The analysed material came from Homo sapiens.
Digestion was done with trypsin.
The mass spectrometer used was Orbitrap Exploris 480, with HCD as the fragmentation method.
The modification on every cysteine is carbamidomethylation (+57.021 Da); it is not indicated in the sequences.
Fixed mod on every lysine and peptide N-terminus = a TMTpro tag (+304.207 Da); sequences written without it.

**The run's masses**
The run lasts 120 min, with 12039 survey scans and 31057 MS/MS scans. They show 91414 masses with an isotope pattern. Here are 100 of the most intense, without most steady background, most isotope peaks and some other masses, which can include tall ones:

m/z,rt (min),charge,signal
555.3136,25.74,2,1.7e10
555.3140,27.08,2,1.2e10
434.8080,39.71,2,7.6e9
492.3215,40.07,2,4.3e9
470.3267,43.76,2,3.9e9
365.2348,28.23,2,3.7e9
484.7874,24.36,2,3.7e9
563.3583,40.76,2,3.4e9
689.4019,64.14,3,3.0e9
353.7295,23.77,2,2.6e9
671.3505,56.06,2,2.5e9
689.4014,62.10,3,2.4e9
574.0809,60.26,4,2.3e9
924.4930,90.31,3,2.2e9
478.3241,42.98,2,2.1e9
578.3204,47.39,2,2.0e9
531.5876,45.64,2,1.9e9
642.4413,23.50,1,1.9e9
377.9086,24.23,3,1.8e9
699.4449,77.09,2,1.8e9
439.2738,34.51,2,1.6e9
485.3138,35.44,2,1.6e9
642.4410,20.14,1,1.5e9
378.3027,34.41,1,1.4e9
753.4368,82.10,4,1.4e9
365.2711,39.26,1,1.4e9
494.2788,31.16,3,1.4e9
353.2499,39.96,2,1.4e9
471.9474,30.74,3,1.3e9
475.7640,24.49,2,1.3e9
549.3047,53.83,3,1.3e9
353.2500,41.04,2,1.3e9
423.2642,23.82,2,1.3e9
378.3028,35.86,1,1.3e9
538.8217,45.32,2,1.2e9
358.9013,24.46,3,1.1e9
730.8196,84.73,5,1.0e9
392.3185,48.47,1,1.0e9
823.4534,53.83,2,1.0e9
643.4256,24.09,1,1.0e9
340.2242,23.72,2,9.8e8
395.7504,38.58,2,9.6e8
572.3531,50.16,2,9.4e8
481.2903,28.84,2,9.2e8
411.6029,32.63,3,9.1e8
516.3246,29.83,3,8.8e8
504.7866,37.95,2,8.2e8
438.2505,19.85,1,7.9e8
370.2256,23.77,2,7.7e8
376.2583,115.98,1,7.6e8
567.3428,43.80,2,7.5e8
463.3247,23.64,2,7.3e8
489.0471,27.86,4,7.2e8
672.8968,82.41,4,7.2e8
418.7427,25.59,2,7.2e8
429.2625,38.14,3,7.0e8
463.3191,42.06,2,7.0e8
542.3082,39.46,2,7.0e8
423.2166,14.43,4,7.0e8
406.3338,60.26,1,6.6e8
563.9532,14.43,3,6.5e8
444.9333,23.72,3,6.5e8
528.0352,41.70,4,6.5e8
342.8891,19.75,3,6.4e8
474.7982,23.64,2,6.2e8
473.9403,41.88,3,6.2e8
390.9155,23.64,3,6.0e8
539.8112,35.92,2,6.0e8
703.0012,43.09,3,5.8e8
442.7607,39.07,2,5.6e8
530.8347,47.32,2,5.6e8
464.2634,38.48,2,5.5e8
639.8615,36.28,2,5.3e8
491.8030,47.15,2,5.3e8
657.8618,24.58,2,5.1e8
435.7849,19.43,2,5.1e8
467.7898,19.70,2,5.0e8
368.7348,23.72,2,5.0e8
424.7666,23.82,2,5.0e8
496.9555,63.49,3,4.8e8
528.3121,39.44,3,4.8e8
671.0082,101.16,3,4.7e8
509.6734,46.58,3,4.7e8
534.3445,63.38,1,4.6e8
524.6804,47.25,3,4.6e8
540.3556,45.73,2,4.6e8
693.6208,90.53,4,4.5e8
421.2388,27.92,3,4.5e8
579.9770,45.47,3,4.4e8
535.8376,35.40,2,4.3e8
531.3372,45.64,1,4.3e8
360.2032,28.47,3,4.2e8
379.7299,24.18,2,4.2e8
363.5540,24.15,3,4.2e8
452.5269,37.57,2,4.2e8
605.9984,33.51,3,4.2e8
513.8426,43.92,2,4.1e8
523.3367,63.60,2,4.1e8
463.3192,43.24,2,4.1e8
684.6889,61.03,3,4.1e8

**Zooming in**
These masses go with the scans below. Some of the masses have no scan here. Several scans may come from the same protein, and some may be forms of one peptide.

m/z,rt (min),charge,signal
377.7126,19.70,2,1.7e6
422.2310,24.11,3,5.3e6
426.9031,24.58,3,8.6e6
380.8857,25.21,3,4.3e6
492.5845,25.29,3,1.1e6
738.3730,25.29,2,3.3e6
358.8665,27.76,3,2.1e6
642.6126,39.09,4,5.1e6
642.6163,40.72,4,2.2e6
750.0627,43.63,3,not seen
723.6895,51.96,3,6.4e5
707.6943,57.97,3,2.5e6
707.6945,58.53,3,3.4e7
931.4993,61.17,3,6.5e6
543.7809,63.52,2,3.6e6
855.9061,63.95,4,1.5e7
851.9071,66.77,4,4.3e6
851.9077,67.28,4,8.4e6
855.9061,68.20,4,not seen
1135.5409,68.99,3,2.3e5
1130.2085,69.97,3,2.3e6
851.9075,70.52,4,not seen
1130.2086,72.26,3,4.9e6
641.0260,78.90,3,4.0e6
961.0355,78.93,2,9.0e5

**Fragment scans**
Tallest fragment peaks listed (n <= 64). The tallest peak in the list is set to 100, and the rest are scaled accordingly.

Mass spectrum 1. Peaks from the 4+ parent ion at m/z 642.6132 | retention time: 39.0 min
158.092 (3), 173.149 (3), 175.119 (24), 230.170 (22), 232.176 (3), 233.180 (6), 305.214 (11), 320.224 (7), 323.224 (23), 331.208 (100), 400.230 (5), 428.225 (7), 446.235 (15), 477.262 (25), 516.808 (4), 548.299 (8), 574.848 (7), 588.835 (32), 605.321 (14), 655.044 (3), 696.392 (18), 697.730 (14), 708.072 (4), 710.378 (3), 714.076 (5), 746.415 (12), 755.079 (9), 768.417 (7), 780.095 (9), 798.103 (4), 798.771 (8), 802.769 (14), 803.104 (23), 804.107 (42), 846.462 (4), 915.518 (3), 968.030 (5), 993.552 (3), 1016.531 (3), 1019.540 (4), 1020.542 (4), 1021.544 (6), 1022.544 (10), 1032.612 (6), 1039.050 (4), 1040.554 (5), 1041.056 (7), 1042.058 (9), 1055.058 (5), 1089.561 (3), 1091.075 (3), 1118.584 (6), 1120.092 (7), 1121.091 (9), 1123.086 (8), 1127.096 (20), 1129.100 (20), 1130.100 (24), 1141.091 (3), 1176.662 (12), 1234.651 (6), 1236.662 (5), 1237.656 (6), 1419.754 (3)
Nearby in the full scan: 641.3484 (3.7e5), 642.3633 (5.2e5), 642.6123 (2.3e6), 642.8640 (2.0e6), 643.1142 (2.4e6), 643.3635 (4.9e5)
Top candidate: unassigned

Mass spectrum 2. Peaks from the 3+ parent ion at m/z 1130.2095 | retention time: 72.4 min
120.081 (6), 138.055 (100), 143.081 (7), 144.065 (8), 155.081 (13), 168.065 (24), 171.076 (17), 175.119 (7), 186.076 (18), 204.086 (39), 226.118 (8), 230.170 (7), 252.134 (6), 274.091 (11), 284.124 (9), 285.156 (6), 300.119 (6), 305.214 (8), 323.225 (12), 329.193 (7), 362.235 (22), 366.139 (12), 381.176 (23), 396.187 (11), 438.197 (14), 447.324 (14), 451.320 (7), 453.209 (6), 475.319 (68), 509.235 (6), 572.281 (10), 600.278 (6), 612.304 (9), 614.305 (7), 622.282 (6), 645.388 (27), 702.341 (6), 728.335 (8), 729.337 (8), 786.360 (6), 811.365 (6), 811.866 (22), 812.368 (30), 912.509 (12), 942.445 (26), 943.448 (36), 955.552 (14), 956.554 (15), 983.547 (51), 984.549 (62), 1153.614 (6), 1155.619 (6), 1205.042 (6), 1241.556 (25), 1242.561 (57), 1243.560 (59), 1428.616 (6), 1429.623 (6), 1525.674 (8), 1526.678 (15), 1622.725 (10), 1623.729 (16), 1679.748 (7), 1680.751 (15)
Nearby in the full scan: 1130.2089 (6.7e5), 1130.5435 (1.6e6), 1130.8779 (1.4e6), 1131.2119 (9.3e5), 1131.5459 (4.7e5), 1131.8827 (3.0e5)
Top candidate: GLP[+15.9949]GPP[+15.9949]GAP[+15.9949]GPQGFQGPPGEP[+15.9949]GEP[+15.9949]GASGPMGPR
Posterior probability: 0.35
From: Collagen alpha-1(I) chain (COL1A1, P02452), if the peptide is right
Marked peaks:
| m/z | ion |
|---|---|
| 175.119 | y1 |
| 329.193 | y3 |
| 614.305 | y6 |
| 942.445 | y10 |
| 1241.556 | y13 |
| 811.365 | y17^2+ |
| 362.235 | b1 |
| 475.319 | b2 |
| 645.388 | b4 |
| 912.509 | b7 |
| 983.547 | b8 |
| 1153.614 | b10 |
| 812.368 | y9-NH3 |
| 447.324 | a2 |
| 955.552 | a8 |
| 252.134 | int. GPP |
| 284.124 | int. PGE |
| 300.119 | int. GEP[+15.9949] |
| 381.176 | int. P[+15.9949]GPP[+15.9949] |
| 396.187 | int. P[+15.9949]GPQ |
| 438.197 | int. P[+15.9949]GPP[+15.9949]G |
| 453.209 | int. P[+15.9949]GPQG |
| 509.235 | int. P[+15.9949]GPP[+15.9949]GA |
| 600.278 | int. P[+15.9949]GPQGF |
| 120.081 | Imm-F |
| 305.214 | cleaved tag |
| 956.554 | a8 M+1 |
| 984.549 | b8 M+1 |

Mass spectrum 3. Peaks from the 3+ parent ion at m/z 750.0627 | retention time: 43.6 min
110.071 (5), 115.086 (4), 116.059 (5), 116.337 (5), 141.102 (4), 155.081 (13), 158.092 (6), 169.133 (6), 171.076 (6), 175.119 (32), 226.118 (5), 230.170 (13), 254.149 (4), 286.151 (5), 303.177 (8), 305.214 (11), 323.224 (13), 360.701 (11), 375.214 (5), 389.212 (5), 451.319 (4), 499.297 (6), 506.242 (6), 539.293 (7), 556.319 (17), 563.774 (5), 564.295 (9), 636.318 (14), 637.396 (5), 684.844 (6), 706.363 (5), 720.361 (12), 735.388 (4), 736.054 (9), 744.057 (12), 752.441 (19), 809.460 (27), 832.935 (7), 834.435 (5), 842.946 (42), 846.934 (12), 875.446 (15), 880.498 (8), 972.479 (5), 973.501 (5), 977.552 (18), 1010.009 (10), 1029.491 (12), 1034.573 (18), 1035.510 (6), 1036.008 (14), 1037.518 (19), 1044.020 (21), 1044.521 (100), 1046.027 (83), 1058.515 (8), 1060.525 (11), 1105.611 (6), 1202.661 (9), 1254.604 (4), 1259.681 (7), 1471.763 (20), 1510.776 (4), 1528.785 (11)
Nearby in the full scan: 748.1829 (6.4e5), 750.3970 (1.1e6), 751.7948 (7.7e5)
Top candidate: SGDRGET[-18.0106]GPAGPAGPVGPVGAR
Posterior probability: 0.65
Also possible: SGDRGE[-18.0106]TGPAGPAGPVGPVGAR, probability 0.25
Same sequence; the site is what is uncertain.
From: Collagen alpha-1(I) chain (COL1A1, P02452)
Marked peaks (first sequence):
| m/z | ion |
|---|---|
| 175.119 | y1 |
| 303.177 | y3 |
| 499.297 | y5 |
| 556.319 | y6 |
| 752.441 | y8 |
| 809.460 | y9 |
| 880.498 | y10 |
| 977.552 | y11 |
| 1034.573 | y12 |
| 1105.611 | y13 |
| 1202.661 | y14 |
| 1259.681 | y15 |
| 1471.763 | y17 |
| 1528.785 | y18 |
| 842.946 | y19^2+ |
| 564.295 | b3 |
| 360.701 | b4^2+ |
| 389.212 | b5^2+ |
| 636.318 | b11^2+ |
| 684.844 | b12^2+ |
| 720.361 | b13^2+ |
| 846.934 | b16^2+ |
| 875.446 | b17^2+ |
| 973.501 | b19^2+ |
| 158.092 | y1-NH3 |
| 286.151 | y3-NH3 |
| 539.293 | y6-NH3 |
| 1510.776 | y18-H2O |
| 834.435 | y19-NH3^2+ |
| 1029.491 | b8-NH3 |
| 563.774 | b9-NH3^2+ |
| 1254.604 | b11-NH3 |
| 744.057 | parent-H2O^3+ |
| 155.081 | int. GP |
| 226.118 | int. GPA |
| 254.149 | int. GPV |
| 305.214 | cleaved tag |

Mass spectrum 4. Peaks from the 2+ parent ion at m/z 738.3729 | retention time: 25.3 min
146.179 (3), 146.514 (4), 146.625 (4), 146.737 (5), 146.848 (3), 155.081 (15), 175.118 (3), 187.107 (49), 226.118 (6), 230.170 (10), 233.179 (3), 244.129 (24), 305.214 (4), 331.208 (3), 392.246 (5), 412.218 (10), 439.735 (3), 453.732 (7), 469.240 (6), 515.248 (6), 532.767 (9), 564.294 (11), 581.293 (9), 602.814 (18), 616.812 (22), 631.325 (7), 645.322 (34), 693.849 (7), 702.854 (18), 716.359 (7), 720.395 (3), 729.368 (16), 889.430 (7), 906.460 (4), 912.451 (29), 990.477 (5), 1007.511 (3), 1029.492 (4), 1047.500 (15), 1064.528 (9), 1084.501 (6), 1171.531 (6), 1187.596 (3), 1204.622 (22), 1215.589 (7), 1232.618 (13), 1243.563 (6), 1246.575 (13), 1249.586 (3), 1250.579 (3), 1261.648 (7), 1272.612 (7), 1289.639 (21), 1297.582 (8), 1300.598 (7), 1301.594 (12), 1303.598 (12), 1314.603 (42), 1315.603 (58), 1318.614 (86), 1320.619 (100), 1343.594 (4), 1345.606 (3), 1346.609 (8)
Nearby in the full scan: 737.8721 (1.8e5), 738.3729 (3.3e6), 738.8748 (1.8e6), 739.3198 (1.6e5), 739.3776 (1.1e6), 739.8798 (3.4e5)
Top candidate: SGDRGETGPAGPA
Posterior probability: 0.99
From: Collagen alpha-1(I) chain (COL1A1, P02452)
Marked peaks:
| m/z | ion |
|---|---|
| 187.107 | y2 |
| 244.129 | y3 |
| 412.218 | y5 |
| 469.240 | y6 |
| 912.451 | y10 |
| 1084.501 | y12 |
| 392.246 | b1 |
| 564.294 | b3 |
| 720.395 | b4 |
| 906.460 | b6 |
| 453.732 | b6^2+ |
| 1007.511 | b7 |
| 1064.528 | b8 |
| 532.767 | b8^2+ |
| 581.293 | b9^2+ |
| 1232.618 | b10 |
| 616.812 | b10^2+ |
| 1289.639 | b11 |
| 645.322 | b11^2+ |
| 693.849 | b12^2+ |
| 226.118 | y3-H2O |
| 889.430 | b6-NH3 |
| 990.477 | b7-NH3 |
| 1047.500 | b8-NH3 |
| 1215.589 | b10-NH3 |
| 1272.612 | b11-NH3 |
| 1204.622 | a10 |
| 1261.648 | a11 |
| 729.368 | parent-H2O^2+ |
| 305.214 | cleaved tag |

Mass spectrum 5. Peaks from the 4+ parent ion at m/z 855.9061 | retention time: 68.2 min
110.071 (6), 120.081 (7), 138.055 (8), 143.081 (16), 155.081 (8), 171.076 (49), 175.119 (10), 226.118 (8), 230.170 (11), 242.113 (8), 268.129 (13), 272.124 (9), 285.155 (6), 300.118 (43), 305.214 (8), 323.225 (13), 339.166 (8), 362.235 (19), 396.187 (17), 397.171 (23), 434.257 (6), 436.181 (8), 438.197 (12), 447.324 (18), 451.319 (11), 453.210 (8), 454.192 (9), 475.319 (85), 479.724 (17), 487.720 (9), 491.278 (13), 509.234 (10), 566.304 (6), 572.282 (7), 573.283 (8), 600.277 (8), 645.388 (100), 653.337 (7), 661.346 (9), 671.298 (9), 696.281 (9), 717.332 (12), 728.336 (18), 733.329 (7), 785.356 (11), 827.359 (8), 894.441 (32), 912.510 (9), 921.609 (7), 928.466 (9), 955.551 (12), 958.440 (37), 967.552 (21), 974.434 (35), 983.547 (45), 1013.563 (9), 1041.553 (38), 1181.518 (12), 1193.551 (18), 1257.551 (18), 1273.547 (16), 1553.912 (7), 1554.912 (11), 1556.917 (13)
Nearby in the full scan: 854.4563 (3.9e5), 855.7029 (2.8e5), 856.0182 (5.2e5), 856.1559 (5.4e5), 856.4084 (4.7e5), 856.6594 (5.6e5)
Top candidate: GLP[+15.9949]GPP[+15.9949]GAP[+15.9949]GPQGFQGPP[+15.9949]GEP[+15.9949]GEP[+15.9949]GASGPM[+15.9949]GPR
Posterior probability: 0.35
From: Collagen alpha-1(I) chain (COL1A1, P02452), if the peptide is right
Marked peaks:
| m/z | ion |
|---|---|
| 175.119 | y1 |
| 573.283 | y5 |
| 717.332 | y7 |
| 958.440 | y10 |
| 479.724 | y10^2+ |
| 1257.551 | y13 |
| 827.359 | y17^2+ |
| 362.235 | b1 |
| 475.319 | b2 |
| 645.388 | b4 |
| 912.510 | b7 |
| 983.547 | b8 |
| 566.304 | y6-CH4SO |
| 653.337 | y7-CH4SO |
| 894.441 | y10-CH4SO |
| 1193.551 | y13-CH4SO |
| 447.324 | a2 |
| 955.551 | a8 |
| 242.113 | int. P[+15.9949]GA |
| 268.129 | int. P[+15.9949]GP |
| 300.118 | int. P[+15.9949]GE |
| 339.166 | int. PP[+15.9949]GA |
| 396.187 | int. P[+15.9949]GPQ |
| 397.171 | int. PP[+15.9949]GE |
| 438.197 | int. P[+15.9949]GPP[+15.9949]G |
| 453.210 | int. P[+15.9949]GPQG |
| 509.234 | int. P[+15.9949]GPP[+15.9949]GA |
| 600.277 | int. P[+15.9949]GPQGF |
| 120.081 | Imm-F |
| 305.214 | cleaved tag |

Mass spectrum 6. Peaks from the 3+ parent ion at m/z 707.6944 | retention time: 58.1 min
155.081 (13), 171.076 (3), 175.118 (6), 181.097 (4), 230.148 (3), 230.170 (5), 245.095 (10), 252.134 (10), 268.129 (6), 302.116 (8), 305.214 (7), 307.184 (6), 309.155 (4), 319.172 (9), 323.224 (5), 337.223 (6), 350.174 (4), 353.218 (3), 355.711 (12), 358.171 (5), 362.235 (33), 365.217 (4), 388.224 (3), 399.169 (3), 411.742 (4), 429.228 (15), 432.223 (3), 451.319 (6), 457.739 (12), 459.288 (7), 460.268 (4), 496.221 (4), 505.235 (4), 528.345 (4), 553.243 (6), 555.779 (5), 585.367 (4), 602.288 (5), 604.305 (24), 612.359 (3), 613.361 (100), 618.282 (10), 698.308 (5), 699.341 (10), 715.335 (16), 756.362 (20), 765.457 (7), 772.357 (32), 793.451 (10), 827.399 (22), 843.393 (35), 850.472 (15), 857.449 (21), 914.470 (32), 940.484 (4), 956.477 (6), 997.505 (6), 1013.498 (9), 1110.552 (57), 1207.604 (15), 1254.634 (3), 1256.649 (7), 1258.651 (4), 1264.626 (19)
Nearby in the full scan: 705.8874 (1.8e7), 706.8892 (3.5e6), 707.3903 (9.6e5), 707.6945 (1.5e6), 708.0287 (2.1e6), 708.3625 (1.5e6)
Top candidate: GPPGPM[+15.9949]GPPGLAGPP[+15.9949]GESGR
Posterior probability: 0.60
Also possible: GPPGP[+15.9949]MGPPGLAGPP[+15.9949]GESGR, probability 0.05
Same sequence; the site is what is uncertain.
From: Collagen alpha-1(I) chain (COL1A1, P02452), if the peptide is right
Marked peaks (first sequence):
| m/z | ion |
|---|---|
| 175.118 | y1 |
| 319.172 | y3 |
| 505.235 | y5 |
| 618.282 | y6 |
| 715.335 | y7 |
| 358.171 | y7^2+ |
| 772.357 | y8 |
| 843.393 | y9 |
| 956.477 | y10 |
| 1013.498 | y11 |
| 1110.552 | y12 |
| 555.779 | y12^2+ |
| 1207.604 | y13 |
| 604.305 | y13^2+ |
| 1264.626 | y14 |
| 362.235 | b1 |
| 459.288 | b2 |
| 613.361 | b4 |
| 857.449 | b6 |
| 914.470 | b7 |
| 698.308 | y7-NH3 |
| 793.451 | b6-CH4SO |
| 850.472 | b7-CH4SO |
| 528.345 | a3 |
| 585.367 | a4 |
| 155.081 | int. PG |
| 171.076 | int. P[+15.9949]G |
| 245.095 | int. PM[+15.9949] |
| 252.134 | int. PPG |
| 268.129 | int. GPP[+15.9949] |
| 302.116 | int. GPM[+15.9949] |
| 309.155 | int. GPPG |
| 365.217 | int. PPGL |
| 399.169 | int. PGPM[+15.9949] |
| 496.221 | int. PPGPM[+15.9949] |
| 553.243 | int. PPGPM[+15.9949]G |
| 305.214 | cleaved tag |

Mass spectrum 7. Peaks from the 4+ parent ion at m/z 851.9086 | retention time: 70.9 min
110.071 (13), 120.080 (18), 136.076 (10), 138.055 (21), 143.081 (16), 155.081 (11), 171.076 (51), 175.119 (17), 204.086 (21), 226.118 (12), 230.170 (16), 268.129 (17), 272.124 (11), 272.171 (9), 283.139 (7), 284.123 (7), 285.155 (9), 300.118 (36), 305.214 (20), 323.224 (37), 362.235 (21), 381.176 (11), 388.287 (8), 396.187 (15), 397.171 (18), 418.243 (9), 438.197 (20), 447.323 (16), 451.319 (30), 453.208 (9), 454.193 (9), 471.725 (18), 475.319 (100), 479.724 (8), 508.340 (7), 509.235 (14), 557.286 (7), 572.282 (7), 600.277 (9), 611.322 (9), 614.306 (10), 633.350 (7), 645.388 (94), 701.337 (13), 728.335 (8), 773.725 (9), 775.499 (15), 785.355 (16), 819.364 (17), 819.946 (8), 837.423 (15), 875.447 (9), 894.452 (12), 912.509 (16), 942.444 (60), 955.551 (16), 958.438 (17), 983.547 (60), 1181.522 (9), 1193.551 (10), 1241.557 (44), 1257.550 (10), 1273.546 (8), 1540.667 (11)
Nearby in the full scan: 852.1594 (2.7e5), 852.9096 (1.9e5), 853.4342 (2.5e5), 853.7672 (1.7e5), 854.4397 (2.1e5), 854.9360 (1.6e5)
Top candidate: GLP[+15.9949]GPP[+15.9949]GAP[+15.9949]GPQGFQGPP[+15.9949]GEP[+15.9949]GEP[+15.9949]GASGPMGPR
Posterior probability: 0.35
From: Collagen alpha-1(I) chain (COL1A1, P02452), if the peptide is right
Marked peaks:
| m/z | ion |
|---|---|
| 175.119 | y1 |
| 272.171 | y2 |
| 557.286 | y5 |
| 614.306 | y6 |
| 701.337 | y7 |
| 942.444 | y10 |
| 471.725 | y10^2+ |
| 1241.557 | y13 |
| 1540.667 | y16 |
| 819.364 | y17^2+ |
| 362.235 | b1 |
| 475.319 | b2 |
| 645.388 | b4 |
| 912.509 | b7 |
| 983.547 | b8 |
| 447.323 | a2 |
| 955.551 | a8 |
| 143.081 | int. P[+15.9949]G-CO |
| 155.081 | int. GP |
| 171.076 | int. P[+15.9949]G |
| 226.118 | int. PQ |
| 268.129 | int. P[+15.9949]GP |
| 283.139 | int. GPQ |
| 300.118 | int. P[+15.9949]GE |
| 381.176 | int. P[+15.9949]GPP[+15.9949] |
| 396.187 | int. P[+15.9949]GPQ |
| 397.171 | int. PP[+15.9949]GE |
| 438.197 | int. P[+15.9949]GPP[+15.9949]G |
| 453.208 | int. P[+15.9949]GPQG |
| 509.235 | int. P[+15.9949]GPP[+15.9949]GA |
| 600.277 | int. P[+15.9949]GPQGF |
| 120.080 | Imm-F |
| 305.214 | cleaved tag |

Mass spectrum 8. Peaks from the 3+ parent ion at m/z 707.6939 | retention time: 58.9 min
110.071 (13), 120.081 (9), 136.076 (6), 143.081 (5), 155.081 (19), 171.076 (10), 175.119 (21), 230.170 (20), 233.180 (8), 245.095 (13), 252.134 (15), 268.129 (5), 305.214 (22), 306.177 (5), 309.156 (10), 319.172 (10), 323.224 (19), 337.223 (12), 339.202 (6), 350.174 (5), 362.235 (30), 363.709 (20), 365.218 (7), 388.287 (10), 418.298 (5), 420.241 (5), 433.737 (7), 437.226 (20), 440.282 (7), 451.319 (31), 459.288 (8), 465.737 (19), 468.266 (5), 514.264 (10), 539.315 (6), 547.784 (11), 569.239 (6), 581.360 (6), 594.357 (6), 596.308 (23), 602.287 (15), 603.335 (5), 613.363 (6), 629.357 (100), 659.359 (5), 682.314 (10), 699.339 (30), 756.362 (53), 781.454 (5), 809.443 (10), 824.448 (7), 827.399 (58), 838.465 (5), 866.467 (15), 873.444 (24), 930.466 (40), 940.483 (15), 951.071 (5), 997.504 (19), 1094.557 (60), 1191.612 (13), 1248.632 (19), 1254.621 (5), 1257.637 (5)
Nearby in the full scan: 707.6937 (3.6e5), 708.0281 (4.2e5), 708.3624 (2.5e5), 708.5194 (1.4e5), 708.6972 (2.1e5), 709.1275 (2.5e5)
Top candidate: GPP[+15.9949]GPM[+15.9949]GPPGLAGPPGESGR
Posterior probability: 0.65
Also possible: GPP[+15.9949]GP[+15.9949]MGPPGLAGPPGESGR, probability 0.10
Same sequence; the site is what is uncertain.
From: Collagen alpha-1(I) chain (COL1A1, P02452), if the peptide is right
Marked peaks (first sequence):
| m/z | ion |
|---|---|
| 175.119 | y1 |
| 319.172 | y3 |
| 602.287 | y6 |
| 699.339 | y7 |
| 350.174 | y7^2+ |
| 756.362 | y8 |
| 827.399 | y9 |
| 940.483 | y10 |
| 997.504 | y11 |
| 1094.557 | y12 |
| 547.784 | y12^2+ |
| 1191.612 | y13 |
| 596.308 | y13^2+ |
| 1248.632 | y14 |
| 362.235 | b1 |
| 459.288 | b2 |
| 629.357 | b4 |
| 873.444 | b6 |
| 930.466 | b7 |
| 682.314 | y7-NH3 |
| 809.443 | b6-CH4SO |
| 866.467 | b7-CH4SO |
| 143.081 | int. P[+15.9949]G-CO |
| 155.081 | int. GP |
| 171.076 | int. P[+15.9949]G |
| 245.095 | int. PM[+15.9949] |
| 252.134 | int. GPP |
| 268.129 | int. PP[+15.9949]G |
| 309.156 | int. GPPG |
| 339.202 | int. PGLA |
| 365.218 | int. PPGL |
| 569.239 | int. PP[+15.9949]GPM[+15.9949]G |
| 305.214 | cleaved tag |

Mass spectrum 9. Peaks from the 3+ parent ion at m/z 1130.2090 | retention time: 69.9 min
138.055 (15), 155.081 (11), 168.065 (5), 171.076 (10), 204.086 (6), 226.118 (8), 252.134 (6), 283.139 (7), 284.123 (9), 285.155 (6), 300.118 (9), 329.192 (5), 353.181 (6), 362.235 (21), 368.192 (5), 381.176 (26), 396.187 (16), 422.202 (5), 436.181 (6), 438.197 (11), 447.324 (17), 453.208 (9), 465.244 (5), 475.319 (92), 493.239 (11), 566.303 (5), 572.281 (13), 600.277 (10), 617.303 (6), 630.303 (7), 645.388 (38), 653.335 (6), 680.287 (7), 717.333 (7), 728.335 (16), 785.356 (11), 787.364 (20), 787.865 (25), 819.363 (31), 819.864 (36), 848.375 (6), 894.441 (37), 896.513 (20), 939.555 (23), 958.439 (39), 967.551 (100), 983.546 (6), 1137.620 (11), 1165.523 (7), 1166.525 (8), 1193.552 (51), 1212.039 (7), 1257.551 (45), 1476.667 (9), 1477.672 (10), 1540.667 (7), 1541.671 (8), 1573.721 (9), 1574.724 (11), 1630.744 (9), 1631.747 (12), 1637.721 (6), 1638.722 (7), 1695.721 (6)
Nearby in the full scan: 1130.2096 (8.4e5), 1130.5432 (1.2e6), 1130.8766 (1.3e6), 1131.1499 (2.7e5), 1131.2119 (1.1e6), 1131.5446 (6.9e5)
Top candidate: GLP[+15.9949]GPPGAP[+15.9949]GPQGFQGPPGEP[+15.9949]GEP[+15.9949]GASGPM[+15.9949]GPR
Posterior probability: 0.30
Also possible: GLP[+15.9949]GPPGAP[+15.9949]GPQGFQGPPGEP[+15.9949]GEP[+15.9949]GASGP[+15.9949]MGPR, probability 0.05
Same sequence; the site is what is uncertain.
From: Collagen alpha-1(I) chain (COL1A1, P02452), if the peptide is right
Marked peaks (first sequence):
| m/z | ion |
|---|---|
| 329.192 | y3 |
| 630.303 | y6 |
| 717.333 | y7 |
| 958.439 | y10 |
| 1257.551 | y13 |
| 1540.667 | y16 |
| 1637.721 | y17 |
| 819.363 | y17^2+ |
| 362.235 | b1 |
| 475.319 | b2 |
| 645.388 | b4 |
| 896.513 | b7 |
| 967.551 | b8 |
| 1137.620 | b10 |
| 566.303 | y6-CH4SO |
| 653.335 | y7-CH4SO |
| 894.441 | y10-CH4SO |
| 1193.552 | y13-CH4SO |
| 1476.667 | y16-CH4SO |
| 1573.721 | y17-CH4SO |
| 787.364 | y17-CH4SO^2+ |
| 1630.744 | y18-CH4SO |
| 447.324 | a2 |
| 939.555 | a8 |
| 155.081 | int. GP |
| 171.076 | int. P[+15.9949]G |
| 226.118 | int. PQ |
| 252.134 | int. GPP |
| 283.139 | int. GPQ |
| 284.123 | int. PGE |
| 300.118 | int. GEP[+15.9949] |
| 381.176 | int. PPGE |
| 396.187 | int. P[+15.9949]GPQ |
| 422.202 | int. P[+15.9949]GPPG |
| 453.208 | int. P[+15.9949]GPQG |
| 493.239 | int. P[+15.9949]GPPGA |
| 600.277 | int. P[+15.9949]GPQGF |
| 787.865 | y17-CH4SO^2+ M+1 |
| 819.864 | y17^2+ M+1 |
| 1477.672 | y16-CH4SO M+1 |
| 1541.671 | y16 M+1 |
| 1574.724 | y17-CH4SO M+1 |
| 1631.747 | y18-CH4SO M+1 |
| 1638.722 | y17 M+1 |

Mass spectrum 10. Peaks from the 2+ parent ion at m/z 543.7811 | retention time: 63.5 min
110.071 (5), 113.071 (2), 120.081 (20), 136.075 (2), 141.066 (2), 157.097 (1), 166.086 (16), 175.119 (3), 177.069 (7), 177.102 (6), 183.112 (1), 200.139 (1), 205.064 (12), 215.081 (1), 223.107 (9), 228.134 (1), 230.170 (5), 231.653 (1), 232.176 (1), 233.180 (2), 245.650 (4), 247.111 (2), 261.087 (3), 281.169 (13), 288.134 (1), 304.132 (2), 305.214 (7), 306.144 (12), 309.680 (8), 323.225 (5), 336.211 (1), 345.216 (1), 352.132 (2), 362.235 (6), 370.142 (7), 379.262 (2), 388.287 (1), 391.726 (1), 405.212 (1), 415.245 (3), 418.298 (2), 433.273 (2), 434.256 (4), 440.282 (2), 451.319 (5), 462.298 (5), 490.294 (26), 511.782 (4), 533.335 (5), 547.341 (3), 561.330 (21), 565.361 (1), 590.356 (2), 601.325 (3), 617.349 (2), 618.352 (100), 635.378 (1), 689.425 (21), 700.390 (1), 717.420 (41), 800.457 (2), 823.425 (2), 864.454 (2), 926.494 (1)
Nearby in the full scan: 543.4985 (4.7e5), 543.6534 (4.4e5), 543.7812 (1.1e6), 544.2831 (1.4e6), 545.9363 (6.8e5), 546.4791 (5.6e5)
Top candidate: GQAGVM[+15.9949]GF
Posterior probability: 0.99
From: Collagen alpha-1(I) chain (COL1A1, P02452)
Marked peaks:
| m/z | ion |
|---|---|
| 166.086 | y1 |
| 223.107 | y2 |
| 370.142 | y3 |
| 362.235 | b1 |
| 490.294 | b2 |
| 561.330 | b3 |
| 618.352 | b4 |
| 717.420 | b5 |
| 864.454 | b6 |
| 306.144 | y3-CH4SO |
| 352.132 | y3-H2O |
| 405.212 | y4-CH4SO |
| 601.325 | b4-NH3 |
| 700.390 | b5-NH3 |
| 800.457 | b6-CH4SO |
| 462.298 | a2 |
| 533.335 | a3 |
| 590.356 | a4 |
| 689.425 | a5 |
| 511.782 | parent-CH4SO^2+ |
| 157.097 | int. GV |
| 177.069 | int. M[+15.9949]G-CO |
| 205.064 | int. M[+15.9949]G |
| 228.134 | int. AGV |
| 247.111 | int. VM[+15.9949] |
| 304.132 | int. GVM[+15.9949] |
| 120.081 | Imm-F |
| 305.214 | cleaved tag |

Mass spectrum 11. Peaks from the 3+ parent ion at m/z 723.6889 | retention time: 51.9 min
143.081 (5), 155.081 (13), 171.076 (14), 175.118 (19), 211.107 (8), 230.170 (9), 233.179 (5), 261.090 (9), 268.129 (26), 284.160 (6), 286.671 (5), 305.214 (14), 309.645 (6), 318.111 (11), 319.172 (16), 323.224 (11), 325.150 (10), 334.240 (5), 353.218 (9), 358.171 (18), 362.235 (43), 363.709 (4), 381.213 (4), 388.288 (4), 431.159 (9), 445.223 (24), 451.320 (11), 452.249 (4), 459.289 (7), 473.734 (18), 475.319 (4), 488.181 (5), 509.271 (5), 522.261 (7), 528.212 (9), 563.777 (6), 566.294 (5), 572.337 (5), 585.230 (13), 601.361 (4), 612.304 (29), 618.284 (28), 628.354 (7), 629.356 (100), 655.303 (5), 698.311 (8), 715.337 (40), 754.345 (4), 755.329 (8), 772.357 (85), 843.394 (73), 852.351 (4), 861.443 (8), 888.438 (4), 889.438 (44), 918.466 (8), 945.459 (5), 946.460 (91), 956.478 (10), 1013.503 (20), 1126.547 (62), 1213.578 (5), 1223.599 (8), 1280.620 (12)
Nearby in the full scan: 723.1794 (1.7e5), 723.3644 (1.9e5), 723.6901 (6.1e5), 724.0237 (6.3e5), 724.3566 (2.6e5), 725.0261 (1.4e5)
Top candidate: GPP[+15.9949]GP[+15.9949]M[+15.9949]GPP[+15.9949]GLAGPP[+15.9949]GESGR
Posterior probability: 0.75
From: Collagen alpha-1(I) chain (COL1A1, P02452), if the peptide is right
Marked peaks:
| m/z | ion |
|---|---|
| 175.118 | y1 |
| 319.172 | y3 |
| 618.284 | y6 |
| 309.645 | y6^2+ |
| 715.337 | y7 |
| 358.171 | y7^2+ |
| 772.357 | y8 |
| 843.394 | y9 |
| 956.478 | y10 |
| 1013.503 | y11 |
| 1126.547 | y12 |
| 563.777 | y12^2+ |
| 1223.599 | y13 |
| 612.304 | y13^2+ |
| 1280.620 | y14 |
| 362.235 | b1 |
| 459.289 | b2 |
| 572.337 | b3 |
| 629.356 | b4 |
| 889.438 | b6 |
| 946.460 | b7 |
| 1213.578 | b10 |
| 698.311 | y7-NH3 |
| 754.345 | y8-H2O |
| 755.329 | y8-NH3 |
| 334.240 | a1 |
| 601.361 | a4 |
| 861.443 | a6 |
| 918.466 | a7 |
| 143.081 | int. P[+15.9949]G-CO |
| 155.081 | int. GP |
| 171.076 | int. P[+15.9949]G |
| 211.107 | int. PP[+15.9949] |
| 261.090 | int. P[+15.9949]M[+15.9949] |
| 268.129 | int. PP[+15.9949]G |
| 284.160 | int. P[+15.9949]GL |
| 318.111 | int. GP[+15.9949]M[+15.9949] |
| 325.150 | int. GPP[+15.9949]G |
| 381.213 | int. PP[+15.9949]GL |
| 431.159 | int. P[+15.9949]GP[+15.9949]M[+15.9949] |
| 452.249 | int. PP[+15.9949]GLA |
| 488.181 | int. P[+15.9949]GP[+15.9949]M[+15.9949]G |
| 509.271 | int. PP[+15.9949]GLAG |
| 528.212 | int. PP[+15.9949]GP[+15.9949]M[+15.9949] |
| 585.230 | int. PP[+15.9949]GP[+15.9949]M[+15.9949]G |
| 305.214 | cleaved tag |

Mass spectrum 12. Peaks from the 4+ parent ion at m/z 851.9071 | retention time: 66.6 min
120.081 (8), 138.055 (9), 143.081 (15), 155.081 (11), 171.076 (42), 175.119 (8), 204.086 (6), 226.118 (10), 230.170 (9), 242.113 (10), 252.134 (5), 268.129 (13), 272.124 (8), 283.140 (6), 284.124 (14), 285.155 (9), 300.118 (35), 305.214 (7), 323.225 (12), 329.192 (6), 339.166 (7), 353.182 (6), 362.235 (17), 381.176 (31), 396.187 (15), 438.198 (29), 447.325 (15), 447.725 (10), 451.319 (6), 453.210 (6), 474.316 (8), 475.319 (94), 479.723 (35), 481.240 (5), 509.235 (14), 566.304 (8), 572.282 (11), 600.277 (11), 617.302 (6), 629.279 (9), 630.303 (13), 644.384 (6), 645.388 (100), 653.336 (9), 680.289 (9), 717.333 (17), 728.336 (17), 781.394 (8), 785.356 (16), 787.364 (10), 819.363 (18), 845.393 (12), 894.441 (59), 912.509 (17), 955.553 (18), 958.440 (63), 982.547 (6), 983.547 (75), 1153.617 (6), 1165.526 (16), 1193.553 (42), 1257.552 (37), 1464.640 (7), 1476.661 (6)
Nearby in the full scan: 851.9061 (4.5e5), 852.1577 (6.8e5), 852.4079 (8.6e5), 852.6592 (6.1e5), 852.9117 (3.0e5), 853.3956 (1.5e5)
Top candidate: GLP[+15.9949]GPP[+15.9949]GAP[+15.9949]GPQGFQGPPGEP[+15.9949]GEP[+15.9949]GASGPM[+15.9949]GPR
Posterior probability: 0.35
Also possible: GLP[+15.9949]GPP[+15.9949]GAP[+15.9949]GPQGFQGPPGEP[+15.9949]GEP[+15.9949]GASGP[+15.9949]MGPR, probability 0.05
Same sequence; the site is what is uncertain.
From: Collagen alpha-1(I) chain (COL1A1, P02452), if the peptide is right
Marked peaks (first sequence):
| m/z | ion |
|---|---|
| 175.119 | y1 |
| 329.192 | y3 |
| 630.303 | y6 |
| 717.333 | y7 |
| 845.393 | y9 |
| 958.440 | y10 |
| 479.723 | y10^2+ |
| 1257.552 | y13 |
| 629.279 | y13^2+ |
| 819.363 | y17^2+ |
| 362.235 | b1 |
| 475.319 | b2 |
| 645.388 | b4 |
| 912.509 | b7 |
| 983.547 | b8 |
| 1153.617 | b10 |
| 566.304 | y6-CH4SO |
| 653.336 | y7-CH4SO |
| 781.394 | y9-CH4SO |
| 894.441 | y10-CH4SO |
| 447.725 | y10-CH4SO^2+ |
| 1193.553 | y13-CH4SO |
| 1476.661 | y16-CH4SO |
| 787.364 | y17-CH4SO^2+ |
| 447.325 | a2 |
| 955.553 | a8 |
| 143.081 | int. P[+15.9949]G-CO |
| 155.081 | int. GP |
| 171.076 | int. P[+15.9949]G |
| 226.118 | int. PQ |
| 242.113 | int. P[+15.9949]GA |
| 252.134 | int. GPP |
| 268.129 | int. P[+15.9949]GP |
| 283.140 | int. GPQ |
| 284.124 | int. PGE |
| 300.118 | int. GEP[+15.9949] |
| 339.166 | int. PP[+15.9949]GA |
| 381.176 | int. P[+15.9949]GPP[+15.9949] |
| 396.187 | int. P[+15.9949]GPQ |
| 438.198 | int. P[+15.9949]GPP[+15.9949]G |
| 453.210 | int. P[+15.9949]GPQG |
| 509.235 | int. P[+15.9949]GPP[+15.9949]GA |
| 600.277 | int. P[+15.9949]GPQGF |
| 120.081 | Imm-F |
| 305.214 | cleaved tag |

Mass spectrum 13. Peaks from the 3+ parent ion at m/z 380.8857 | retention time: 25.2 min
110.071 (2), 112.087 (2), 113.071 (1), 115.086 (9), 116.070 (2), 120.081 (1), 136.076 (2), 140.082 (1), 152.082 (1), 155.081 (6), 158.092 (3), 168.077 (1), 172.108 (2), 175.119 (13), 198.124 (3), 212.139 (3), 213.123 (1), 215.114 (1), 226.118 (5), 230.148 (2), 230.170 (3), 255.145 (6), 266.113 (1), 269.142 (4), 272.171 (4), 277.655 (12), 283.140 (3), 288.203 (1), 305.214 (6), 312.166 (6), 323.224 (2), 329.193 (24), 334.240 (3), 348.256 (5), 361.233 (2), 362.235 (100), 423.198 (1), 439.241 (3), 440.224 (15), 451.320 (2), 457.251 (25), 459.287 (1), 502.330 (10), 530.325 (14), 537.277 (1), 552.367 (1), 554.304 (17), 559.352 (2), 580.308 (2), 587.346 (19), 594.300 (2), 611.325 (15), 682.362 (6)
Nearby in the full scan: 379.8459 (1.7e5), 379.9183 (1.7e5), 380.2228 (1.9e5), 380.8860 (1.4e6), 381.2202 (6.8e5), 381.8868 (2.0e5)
Top candidate: GPAGPQGPR
Posterior probability: 0.99
From: Collagen alpha-1(I) chain (COL1A1, P02452)
Marked peaks:
| m/z | ion |
|---|---|
| 175.119 | y1 |
| 272.171 | y2 |
| 329.193 | y3 |
| 457.251 | y4 |
| 554.304 | y5 |
| 277.655 | y5^2+ |
| 611.325 | y6 |
| 682.362 | y7 |
| 362.235 | b1 |
| 459.287 | b2 |
| 530.325 | b3 |
| 587.346 | b4 |
| 158.092 | y1-NH3 |
| 255.145 | y2-NH3 |
| 312.166 | y3-NH3 |
| 439.241 | y4-H2O |
| 440.224 | y4-NH3 |
| 537.277 | y5-NH3 |
| 269.142 | y5-NH3^2+ |
| 594.300 | y6-NH3 |
| 334.240 | a1 |
| 502.330 | a3 |
| 559.352 | a4 |
| 155.081 | int. GP |
| 198.124 | int. PQ-CO |
| 226.118 | int. PQ |
| 283.140 | int. GPQ |
| 112.087 | Imm-R-NH3 |
| 305.214 | cleaved tag |

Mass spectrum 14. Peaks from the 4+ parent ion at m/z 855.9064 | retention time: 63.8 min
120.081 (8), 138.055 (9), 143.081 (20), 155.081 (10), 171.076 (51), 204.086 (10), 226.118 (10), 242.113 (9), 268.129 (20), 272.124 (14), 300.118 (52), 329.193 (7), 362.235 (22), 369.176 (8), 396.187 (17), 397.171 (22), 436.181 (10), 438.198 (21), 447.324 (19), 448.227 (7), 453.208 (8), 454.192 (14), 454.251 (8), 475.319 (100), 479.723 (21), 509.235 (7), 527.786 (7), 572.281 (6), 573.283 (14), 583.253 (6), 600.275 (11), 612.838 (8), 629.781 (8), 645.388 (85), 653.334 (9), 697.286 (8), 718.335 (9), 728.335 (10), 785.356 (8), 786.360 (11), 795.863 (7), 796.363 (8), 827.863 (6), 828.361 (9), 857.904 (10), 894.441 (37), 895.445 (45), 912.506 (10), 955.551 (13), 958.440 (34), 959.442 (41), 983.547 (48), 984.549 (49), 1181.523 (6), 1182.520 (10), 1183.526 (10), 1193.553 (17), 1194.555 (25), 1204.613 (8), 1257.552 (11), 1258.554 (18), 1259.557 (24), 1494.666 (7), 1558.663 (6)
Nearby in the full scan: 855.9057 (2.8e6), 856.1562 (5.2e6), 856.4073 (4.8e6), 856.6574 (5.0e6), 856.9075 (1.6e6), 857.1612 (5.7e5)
Top candidate: GLP[+15.9949]GP[+15.9949]PGAP[+15.9949]GPQGFQGPP[+15.9949]GEP[+15.9949]GEP[+15.9949]GASGPM[+15.9949]GPR
Posterior probability: 0.20
Also possible: GLP[+15.9949]GPP[+15.9949]GAP[+15.9949]GP[+15.9949]QGFQGPPGEP[+15.9949]GEP[+15.9949]GASGPM[+15.9949]GPR, probability 0.15
Same sequence; the site is what is uncertain.
From: Collagen alpha-1(I) chain (COL1A1, P02452), if the peptide is right
Marked peaks (first sequence):
| m/z | ion |
|---|---|
| 329.193 | y3 |
| 573.283 | y5 |
| 958.440 | y10 |
| 479.723 | y10^2+ |
| 1257.552 | y13 |
| 362.235 | b1 |
| 475.319 | b2 |
| 645.388 | b4 |
| 912.506 | b7 |
| 983.547 | b8 |
| 653.334 | y7-CH4SO |
| 828.361 | y9-NH3 |
| 894.441 | y10-CH4SO |
| 1193.553 | y13-CH4SO |
| 447.324 | a2 |
| 955.551 | a8 |
| 226.118 | int. PGA |
| 242.113 | int. GAP[+15.9949] |
| 268.129 | int. GP[+15.9949]P |
| 300.118 | int. P[+15.9949]GE |
| 396.187 | int. P[+15.9949]GPQ |
| 397.171 | int. PP[+15.9949]GE |
| 438.198 | int. P[+15.9949]GP[+15.9949]PG |
| 453.208 | int. P[+15.9949]GPQG |
| 509.235 | int. P[+15.9949]GP[+15.9949]PGA |
| 600.275 | int. P[+15.9949]GPQGF |
| 120.081 | Imm-F |
| 959.442 | y10 M+1 |
| 984.549 | b8 M+1 |

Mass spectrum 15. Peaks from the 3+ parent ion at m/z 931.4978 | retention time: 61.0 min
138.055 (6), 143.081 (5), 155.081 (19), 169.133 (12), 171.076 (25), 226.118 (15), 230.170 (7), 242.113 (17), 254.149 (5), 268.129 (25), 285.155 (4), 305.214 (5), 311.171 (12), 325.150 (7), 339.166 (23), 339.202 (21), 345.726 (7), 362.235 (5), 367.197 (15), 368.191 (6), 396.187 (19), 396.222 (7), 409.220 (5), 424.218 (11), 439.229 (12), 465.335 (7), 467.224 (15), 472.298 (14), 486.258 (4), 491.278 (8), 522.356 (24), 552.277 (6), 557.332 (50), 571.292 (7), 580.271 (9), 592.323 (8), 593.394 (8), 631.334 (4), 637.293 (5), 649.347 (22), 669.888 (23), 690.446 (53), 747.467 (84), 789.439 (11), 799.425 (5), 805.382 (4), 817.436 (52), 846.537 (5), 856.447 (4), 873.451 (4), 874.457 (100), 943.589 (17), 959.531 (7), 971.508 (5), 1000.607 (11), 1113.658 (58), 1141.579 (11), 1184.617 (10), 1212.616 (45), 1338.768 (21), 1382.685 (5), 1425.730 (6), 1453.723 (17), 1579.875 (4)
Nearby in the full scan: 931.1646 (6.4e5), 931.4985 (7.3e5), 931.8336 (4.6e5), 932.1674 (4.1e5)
Top candidate: GETGPAGRPGEVGPP[+15.9949]GPPGPAGEK
Posterior probability: 0.25
Also possible: GETGPAGRP[+15.9949]GEVGPPGPPGPAGEK, probability 0.10
Same sequence; the site is what is uncertain.
From: Collagen alpha-1(I) chain (COL1A1, P02452), if the peptide is right
Marked peaks (first sequence):
| m/z | ion |
|---|---|
| 362.235 | b1 |
| 491.278 | b2 |
| 592.323 | b3 |
| 649.347 | b4 |
| 817.436 | b6 |
| 874.457 | b7 |
| 873.451 | y16-NH3^2+ |
| 631.334 | b4-H2O |
| 799.425 | b6-H2O |
| 856.447 | b7-H2O |
| 789.439 | a6 |
| 226.118 | int. GPA |
| 254.149 | int. VGP |
| 268.129 | int. GPP[+15.9949] |
| 325.150 | int. GPP[+15.9949]G |
| 367.197 | int. VGPP[+15.9949] |
| 305.214 | cleaved tag |

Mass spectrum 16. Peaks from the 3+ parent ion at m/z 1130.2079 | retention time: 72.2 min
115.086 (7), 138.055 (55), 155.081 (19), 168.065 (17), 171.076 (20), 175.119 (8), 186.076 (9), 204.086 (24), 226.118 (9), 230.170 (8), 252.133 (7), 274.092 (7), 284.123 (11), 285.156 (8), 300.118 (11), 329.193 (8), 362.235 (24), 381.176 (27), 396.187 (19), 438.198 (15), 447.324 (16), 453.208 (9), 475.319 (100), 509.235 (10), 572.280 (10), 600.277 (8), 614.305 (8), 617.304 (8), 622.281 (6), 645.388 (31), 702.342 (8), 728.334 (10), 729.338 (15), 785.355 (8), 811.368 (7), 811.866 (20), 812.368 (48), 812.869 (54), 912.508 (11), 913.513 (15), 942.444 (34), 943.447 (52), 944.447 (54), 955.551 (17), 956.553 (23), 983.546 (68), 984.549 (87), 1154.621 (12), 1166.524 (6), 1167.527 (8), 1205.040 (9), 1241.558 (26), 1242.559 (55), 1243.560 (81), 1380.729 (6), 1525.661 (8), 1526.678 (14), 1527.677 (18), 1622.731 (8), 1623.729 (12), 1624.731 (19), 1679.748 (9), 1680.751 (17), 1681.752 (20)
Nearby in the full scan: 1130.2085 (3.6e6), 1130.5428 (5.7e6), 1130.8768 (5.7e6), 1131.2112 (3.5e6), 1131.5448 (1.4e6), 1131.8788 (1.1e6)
Top candidate: GLP[+15.9949]GPP[+15.9949]GAP[+15.9949]GPQGFQGPPGEP[+15.9949]GEP[+15.9949]GASGPMGPR
Posterior probability: 0.25
Also possible: GLP[+15.9949]GPP[+15.9949]GAPGPQGFQGPP[+15.9949]GEP[+15.9949]GEP[+15.9949]GASGPMGPR, probability 0.05
Same sequence; the site is what is uncertain.
From: Collagen alpha-1(I) chain (COL1A1, P02452), if the peptide is right
Marked peaks (first sequence):
| m/z | ion |
|---|---|
| 175.119 | y1 |
| 329.193 | y3 |
| 614.305 | y6 |
| 942.444 | y10 |
| 1241.558 | y13 |
| 811.368 | y17^2+ |
| 362.235 | b1 |
| 475.319 | b2 |
| 645.388 | b4 |
| 912.508 | b7 |
| 983.546 | b8 |
| 812.368 | y9-NH3 |
| 447.324 | a2 |
| 955.551 | a8 |
| 252.133 | int. GPP |
| 284.123 | int. PGE |
| 300.118 | int. GEP[+15.9949] |
| 381.176 | int. P[+15.9949]GPP[+15.9949] |
| 396.187 | int. P[+15.9949]GPQ |
| 438.198 | int. P[+15.9949]GPP[+15.9949]G |
| 453.208 | int. P[+15.9949]GPQG |
| 509.235 | int. P[+15.9949]GPP[+15.9949]GA |
| 600.277 | int. P[+15.9949]GPQGF |

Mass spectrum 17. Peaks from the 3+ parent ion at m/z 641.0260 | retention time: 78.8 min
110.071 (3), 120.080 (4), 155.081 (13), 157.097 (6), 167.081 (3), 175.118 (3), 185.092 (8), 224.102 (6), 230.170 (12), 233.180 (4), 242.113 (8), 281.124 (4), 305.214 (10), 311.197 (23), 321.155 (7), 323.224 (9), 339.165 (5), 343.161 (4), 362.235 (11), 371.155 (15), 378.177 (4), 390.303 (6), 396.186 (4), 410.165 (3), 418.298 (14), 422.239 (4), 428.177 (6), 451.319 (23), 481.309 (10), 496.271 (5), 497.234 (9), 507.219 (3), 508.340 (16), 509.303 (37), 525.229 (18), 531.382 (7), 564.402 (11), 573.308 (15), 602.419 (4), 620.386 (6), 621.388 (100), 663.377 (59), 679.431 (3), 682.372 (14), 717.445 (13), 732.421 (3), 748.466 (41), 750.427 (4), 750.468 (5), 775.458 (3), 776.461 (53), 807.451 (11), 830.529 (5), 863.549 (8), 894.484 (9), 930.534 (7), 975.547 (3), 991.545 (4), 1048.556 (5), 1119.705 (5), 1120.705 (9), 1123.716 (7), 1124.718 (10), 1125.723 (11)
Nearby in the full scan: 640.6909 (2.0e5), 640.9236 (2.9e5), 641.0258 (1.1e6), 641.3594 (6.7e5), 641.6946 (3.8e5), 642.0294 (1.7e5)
Top candidate: GFPGLPGPSGEP[+15.9949]GK
Posterior probability: 0.90
From: Collagen alpha-1(I) chain (COL1A1, P02452) (or a close relative)
Marked peaks:
| m/z | ion |
|---|---|
| 451.319 | y1 |
| 508.340 | y2 |
| 621.388 | y3 |
| 311.197 | y3^2+ |
| 750.427 | y4 |
| 807.451 | y5 |
| 894.484 | y6 |
| 991.545 | y7 |
| 496.271 | y7^2+ |
| 1048.556 | y8 |
| 573.308 | y9^2+ |
| 362.235 | b1 |
| 509.303 | b2 |
| 663.377 | b4 |
| 776.461 | b5 |
| 930.534 | b7 |
| 732.421 | y4-H2O |
| 481.309 | a2 |
| 748.466 | a5 |
| 155.081 | int. PG |
| 157.097 | int. PS-CO |
| 167.081 | int. PS-H2O |
| 185.092 | int. PS |
| 224.102 | int. GPS-H2O |
| 242.113 | int. GPS |
| 339.165 | int. PGPS |
| 371.155 | int. PSGE |
| 396.186 | int. PGPSG |
| 422.239 | int. PGLPG |
| 525.229 | int. PGPSGE |
| 120.080 | Imm-F |
| 305.214 | cleaved tag |

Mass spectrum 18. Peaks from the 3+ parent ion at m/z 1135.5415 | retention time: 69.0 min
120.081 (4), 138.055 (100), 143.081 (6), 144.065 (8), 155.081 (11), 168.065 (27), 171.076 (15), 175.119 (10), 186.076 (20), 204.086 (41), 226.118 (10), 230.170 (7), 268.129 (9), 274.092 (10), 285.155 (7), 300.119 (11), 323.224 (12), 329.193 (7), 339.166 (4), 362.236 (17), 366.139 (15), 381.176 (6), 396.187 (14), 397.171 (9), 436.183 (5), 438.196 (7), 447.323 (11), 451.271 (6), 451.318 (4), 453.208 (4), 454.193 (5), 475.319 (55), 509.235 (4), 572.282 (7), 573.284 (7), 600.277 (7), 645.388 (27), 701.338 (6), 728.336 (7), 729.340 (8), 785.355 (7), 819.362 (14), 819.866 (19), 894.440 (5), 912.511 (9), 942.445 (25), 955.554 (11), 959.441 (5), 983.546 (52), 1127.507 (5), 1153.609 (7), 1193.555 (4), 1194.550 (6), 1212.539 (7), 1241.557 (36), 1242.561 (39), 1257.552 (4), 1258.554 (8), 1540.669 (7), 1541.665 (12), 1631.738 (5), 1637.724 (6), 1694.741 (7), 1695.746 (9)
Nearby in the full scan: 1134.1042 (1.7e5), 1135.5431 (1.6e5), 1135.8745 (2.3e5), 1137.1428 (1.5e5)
Top candidate: GLP[+15.9949]GPP[+15.9949]GAP[+15.9949]GPQGFQGPP[+15.9949]GEP[+15.9949]GEP[+15.9949]GASGPMGPR
Posterior probability: 0.30
Also possible: GLP[+15.9949]GPP[+15.9949]GAP[+15.9949]GPQGFQGPP[+15.9949]GEP[+15.9949]GEPGASGPM[+15.9949]GPR, probability 0.05
Same sequence; the site is what is uncertain.
From: Collagen alpha-1(I) chain (COL1A1, P02452), if the peptide is right
Marked peaks (first sequence):
| m/z | ion |
|---|---|
| 175.119 | y1 |
| 329.193 | y3 |
| 701.338 | y7 |
| 942.445 | y10 |
| 1241.557 | y13 |
| 1540.669 | y16 |
| 1637.724 | y17 |
| 819.362 | y17^2+ |
| 1694.741 | y18 |
| 362.236 | b1 |
| 475.319 | b2 |
| 645.388 | b4 |
| 912.511 | b7 |
| 983.546 | b8 |
| 1153.609 | b10 |
| 447.323 | a2 |
| 955.554 | a8 |
| 268.129 | int. P[+15.9949]GP |
| 300.119 | int. P[+15.9949]GE |
| 339.166 | int. PP[+15.9949]GA |
| 381.176 | int. P[+15.9949]GPP[+15.9949] |
| 396.187 | int. P[+15.9949]GPQ |
| 397.171 | int. PP[+15.9949]GE |
| 438.196 | int. P[+15.9949]GPP[+15.9949]G |
| 453.208 | int. P[+15.9949]GPQG |
| 509.235 | int. P[+15.9949]GPP[+15.9949]GA |
| 600.277 | int. P[+15.9949]GPQGF |
| 120.081 | Imm-F |
| 819.866 | y17^2+ M+1 |
| 1242.561 | y13 M+1 |
| 1541.665 | y16 M+1 |
| 1695.746 | y18 M+1 |

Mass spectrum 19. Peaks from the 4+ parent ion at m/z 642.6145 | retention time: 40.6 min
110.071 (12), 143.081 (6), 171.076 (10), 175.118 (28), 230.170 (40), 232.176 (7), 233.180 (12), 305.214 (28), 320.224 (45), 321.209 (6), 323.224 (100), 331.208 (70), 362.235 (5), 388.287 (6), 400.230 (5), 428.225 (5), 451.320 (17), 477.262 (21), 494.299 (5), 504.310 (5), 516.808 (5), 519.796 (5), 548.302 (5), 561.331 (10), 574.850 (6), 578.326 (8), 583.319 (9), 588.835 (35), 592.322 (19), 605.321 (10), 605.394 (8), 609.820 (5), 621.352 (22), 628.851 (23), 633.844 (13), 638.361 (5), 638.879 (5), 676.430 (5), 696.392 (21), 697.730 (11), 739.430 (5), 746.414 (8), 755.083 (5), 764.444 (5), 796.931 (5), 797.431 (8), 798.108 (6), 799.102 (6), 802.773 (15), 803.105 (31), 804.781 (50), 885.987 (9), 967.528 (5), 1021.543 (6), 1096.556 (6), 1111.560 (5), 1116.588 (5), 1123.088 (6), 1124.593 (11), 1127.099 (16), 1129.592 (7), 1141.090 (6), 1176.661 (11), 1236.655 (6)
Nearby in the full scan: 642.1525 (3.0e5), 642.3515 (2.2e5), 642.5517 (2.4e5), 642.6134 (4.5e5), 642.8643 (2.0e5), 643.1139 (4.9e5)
Top candidate: no confident match

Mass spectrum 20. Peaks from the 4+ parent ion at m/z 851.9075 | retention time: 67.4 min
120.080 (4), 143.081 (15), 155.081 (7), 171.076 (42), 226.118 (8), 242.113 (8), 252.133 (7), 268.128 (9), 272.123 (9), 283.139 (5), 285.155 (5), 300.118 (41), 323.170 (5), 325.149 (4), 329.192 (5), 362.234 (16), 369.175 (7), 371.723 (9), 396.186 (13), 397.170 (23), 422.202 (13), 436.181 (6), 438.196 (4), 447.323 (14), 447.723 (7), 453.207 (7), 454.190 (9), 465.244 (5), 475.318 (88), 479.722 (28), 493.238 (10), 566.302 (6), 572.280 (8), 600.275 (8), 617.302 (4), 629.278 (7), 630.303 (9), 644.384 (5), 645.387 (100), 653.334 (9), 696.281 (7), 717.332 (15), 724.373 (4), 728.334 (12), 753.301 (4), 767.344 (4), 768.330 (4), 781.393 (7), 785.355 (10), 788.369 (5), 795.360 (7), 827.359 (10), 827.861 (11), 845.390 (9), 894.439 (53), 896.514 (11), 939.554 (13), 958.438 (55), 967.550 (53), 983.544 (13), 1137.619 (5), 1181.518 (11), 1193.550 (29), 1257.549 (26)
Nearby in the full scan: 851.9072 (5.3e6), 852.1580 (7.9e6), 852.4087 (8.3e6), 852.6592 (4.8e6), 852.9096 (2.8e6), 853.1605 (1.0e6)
Top candidate: GLP[+15.9949]GPPGAP[+15.9949]GPQGFQGPP[+15.9949]GEP[+15.9949]GEP[+15.9949]GASGPM[+15.9949]GPR
Posterior probability: 0.30
Also possible: GLP[+15.9949]GPPGAP[+15.9949]GPQGFQGPP[+15.9949]GEP[+15.9949]GEP[+15.9949]GASGP[+15.9949]MGPR, probability 0.05
Same sequence; the site is what is uncertain.
From: Collagen alpha-1(I) chain (COL1A1, P02452), if the peptide is right
Marked peaks (first sequence):
| m/z | ion |
|---|---|
| 329.192 | y3 |
| 630.303 | y6 |
| 717.332 | y7 |
| 788.369 | y8 |
| 845.390 | y9 |
| 958.438 | y10 |
| 479.722 | y10^2+ |
| 1257.549 | y13 |
| 629.278 | y13^2+ |
| 827.359 | y17^2+ |
| 362.234 | b1 |
| 475.318 | b2 |
| 645.387 | b4 |
| 896.514 | b7 |
| 967.550 | b8 |
| 1137.619 | b10 |
| 566.302 | y6-CH4SO |
| 653.334 | y7-CH4SO |
| 724.373 | y8-CH4SO |
| 781.393 | y9-CH4SO |
| 894.439 | y10-CH4SO |
| 447.723 | y10-CH4SO^2+ |
| 1193.550 | y13-CH4SO |
| 795.360 | y17-CH4SO^2+ |
| 447.323 | a2 |
| 939.554 | a8 |
| 143.081 | int. P[+15.9949]G-CO |
| 155.081 | int. GP |
| 171.076 | int. P[+15.9949]G |
| 226.118 | int. PQ |
| 242.113 | int. GAP[+15.9949] |
| 252.133 | int. GPP |
| 268.128 | int. P[+15.9949]GP |
| 283.139 | int. GPQ |
| 300.118 | int. P[+15.9949]GE |
| 323.170 | int. PPGA |
| 325.149 | int. GPP[+15.9949]G |
| 396.186 | int. P[+15.9949]GPQ |
| 397.170 | int. PP[+15.9949]GE |
| 422.202 | int. P[+15.9949]GPPG |
| 453.207 | int. P[+15.9949]GPQG |
| 493.238 | int. P[+15.9949]GPPGA |
| 600.275 | int. P[+15.9949]GPQGF |
| 120.080 | Imm-F |
| 827.861 | y17^2+ M+1 |

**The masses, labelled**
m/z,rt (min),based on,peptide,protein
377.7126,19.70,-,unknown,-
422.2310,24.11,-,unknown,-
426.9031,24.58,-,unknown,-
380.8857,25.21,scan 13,GPAGPQGPR,COL1A1
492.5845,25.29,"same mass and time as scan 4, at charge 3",SGDRGETGPAGPA,COL1A1
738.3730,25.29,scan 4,SGDRGETGPAGPA,COL1A1
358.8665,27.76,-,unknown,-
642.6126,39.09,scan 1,unknown,-
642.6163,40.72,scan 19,unknown,-
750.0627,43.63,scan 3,SGDRGET[-18.0106]GPAGPAGPVGPVGAR (site uncertain),COL1A1
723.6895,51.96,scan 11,GPP[+15.9949]GP[+15.9949]M[+15.9949]GPP[+15.9949]GLAGPP[+15.9949]GESGR (uncertain),"COL1A1, if the peptide is right"
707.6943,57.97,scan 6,GPPGPM[+15.9949]GPPGLAGPP[+15.9949]GESGR (uncertain),"COL1A1, if the peptide is right"
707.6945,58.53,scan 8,GPP[+15.9949]GPM[+15.9949]GPPGLAGPPGESGR (uncertain),"COL1A1, if the peptide is right"
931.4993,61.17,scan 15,GETGPAGRPGEVGPP[+15.9949]GPPGPAGEK (only a guess),"COL1A1, if the peptide is right"
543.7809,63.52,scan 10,GQAGVM[+15.9949]GF,COL1A1
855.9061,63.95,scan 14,GLP[+15.9949]GP[+15.9949]PGAP[+15.9949]GPQGFQGPP[+15.9949]GEP[+15.9949]GEP[+15.9949]GASGPM[+15.9949]GPR (only a guess),"COL1A1, if the peptide is right"
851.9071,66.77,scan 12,GLP[+15.9949]GPP[+15.9949]GAP[+15.9949]GPQGFQGPPGEP[+15.9949]GEP[+15.9949]GASGPM[+15.9949]GPR (only a guess),"COL1A1, if the peptide is right"
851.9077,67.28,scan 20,GLP[+15.9949]GPPGAP[+15.9949]GPQGFQGPP[+15.9949]GEP[+15.9949]GEP[+15.9949]GASGPM[+15.9949]GPR (only a guess),"COL1A1, if the peptide is right"
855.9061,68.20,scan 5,GLP[+15.9949]GPP[+15.9949]GAP[+15.9949]GPQGFQGPP[+15.9949]GEP[+15.9949]GEP[+15.9949]GASGPM[+15.9949]GPR (only a guess),"COL1A1, if the peptide is right"
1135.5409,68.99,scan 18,GLP[+15.9949]GPP[+15.9949]GAP[+15.9949]GPQGFQGPP[+15.9949]GEP[+15.9949]GEP[+15.9949]GASGPMGPR (only a guess),"COL1A1, if the peptide is right"
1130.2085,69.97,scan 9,GLP[+15.9949]GPPGAP[+15.9949]GPQGFQGPPGEP[+15.9949]GEP[+15.9949]GASGPM[+15.9949]GPR (only a guess),"COL1A1, if the peptide is right"
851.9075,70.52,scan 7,GLP[+15.9949]GPP[+15.9949]GAP[+15.9949]GPQGFQGPP[+15.9949]GEP[+15.9949]GEP[+15.9949]GASGPMGPR (only a guess),"COL1A1, if the peptide is right"
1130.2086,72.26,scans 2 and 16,GLP[+15.9949]GPP[+15.9949]GAP[+15.9949]GPQGFQGPPGEP[+15.9949]GEP[+15.9949]GASGPMGPR (only a guess),"COL1A1, if the peptide is right"
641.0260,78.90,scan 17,GFPGLPGPSGEP[+15.9949]GK,COL1A1 (or a close relative)
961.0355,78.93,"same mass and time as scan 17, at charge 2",GFPGLPGPSGEP[+15.9949]GK,COL1A1 (or a close relative)

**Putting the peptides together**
- Scans 3, 4, 10, 13 and 17: 5 peptides of Collagen alpha-1(I) chain (COL1A1, P02452). These scans cover residues 575-582, 971-984 and 1063-1093 of its 1464 residues. 1 of the peptides could also come from a close relative. Scans 2, 5, 6, 7, 8, 9, 11, 12, 14, 15, 16, 18 and 20 may belong here too.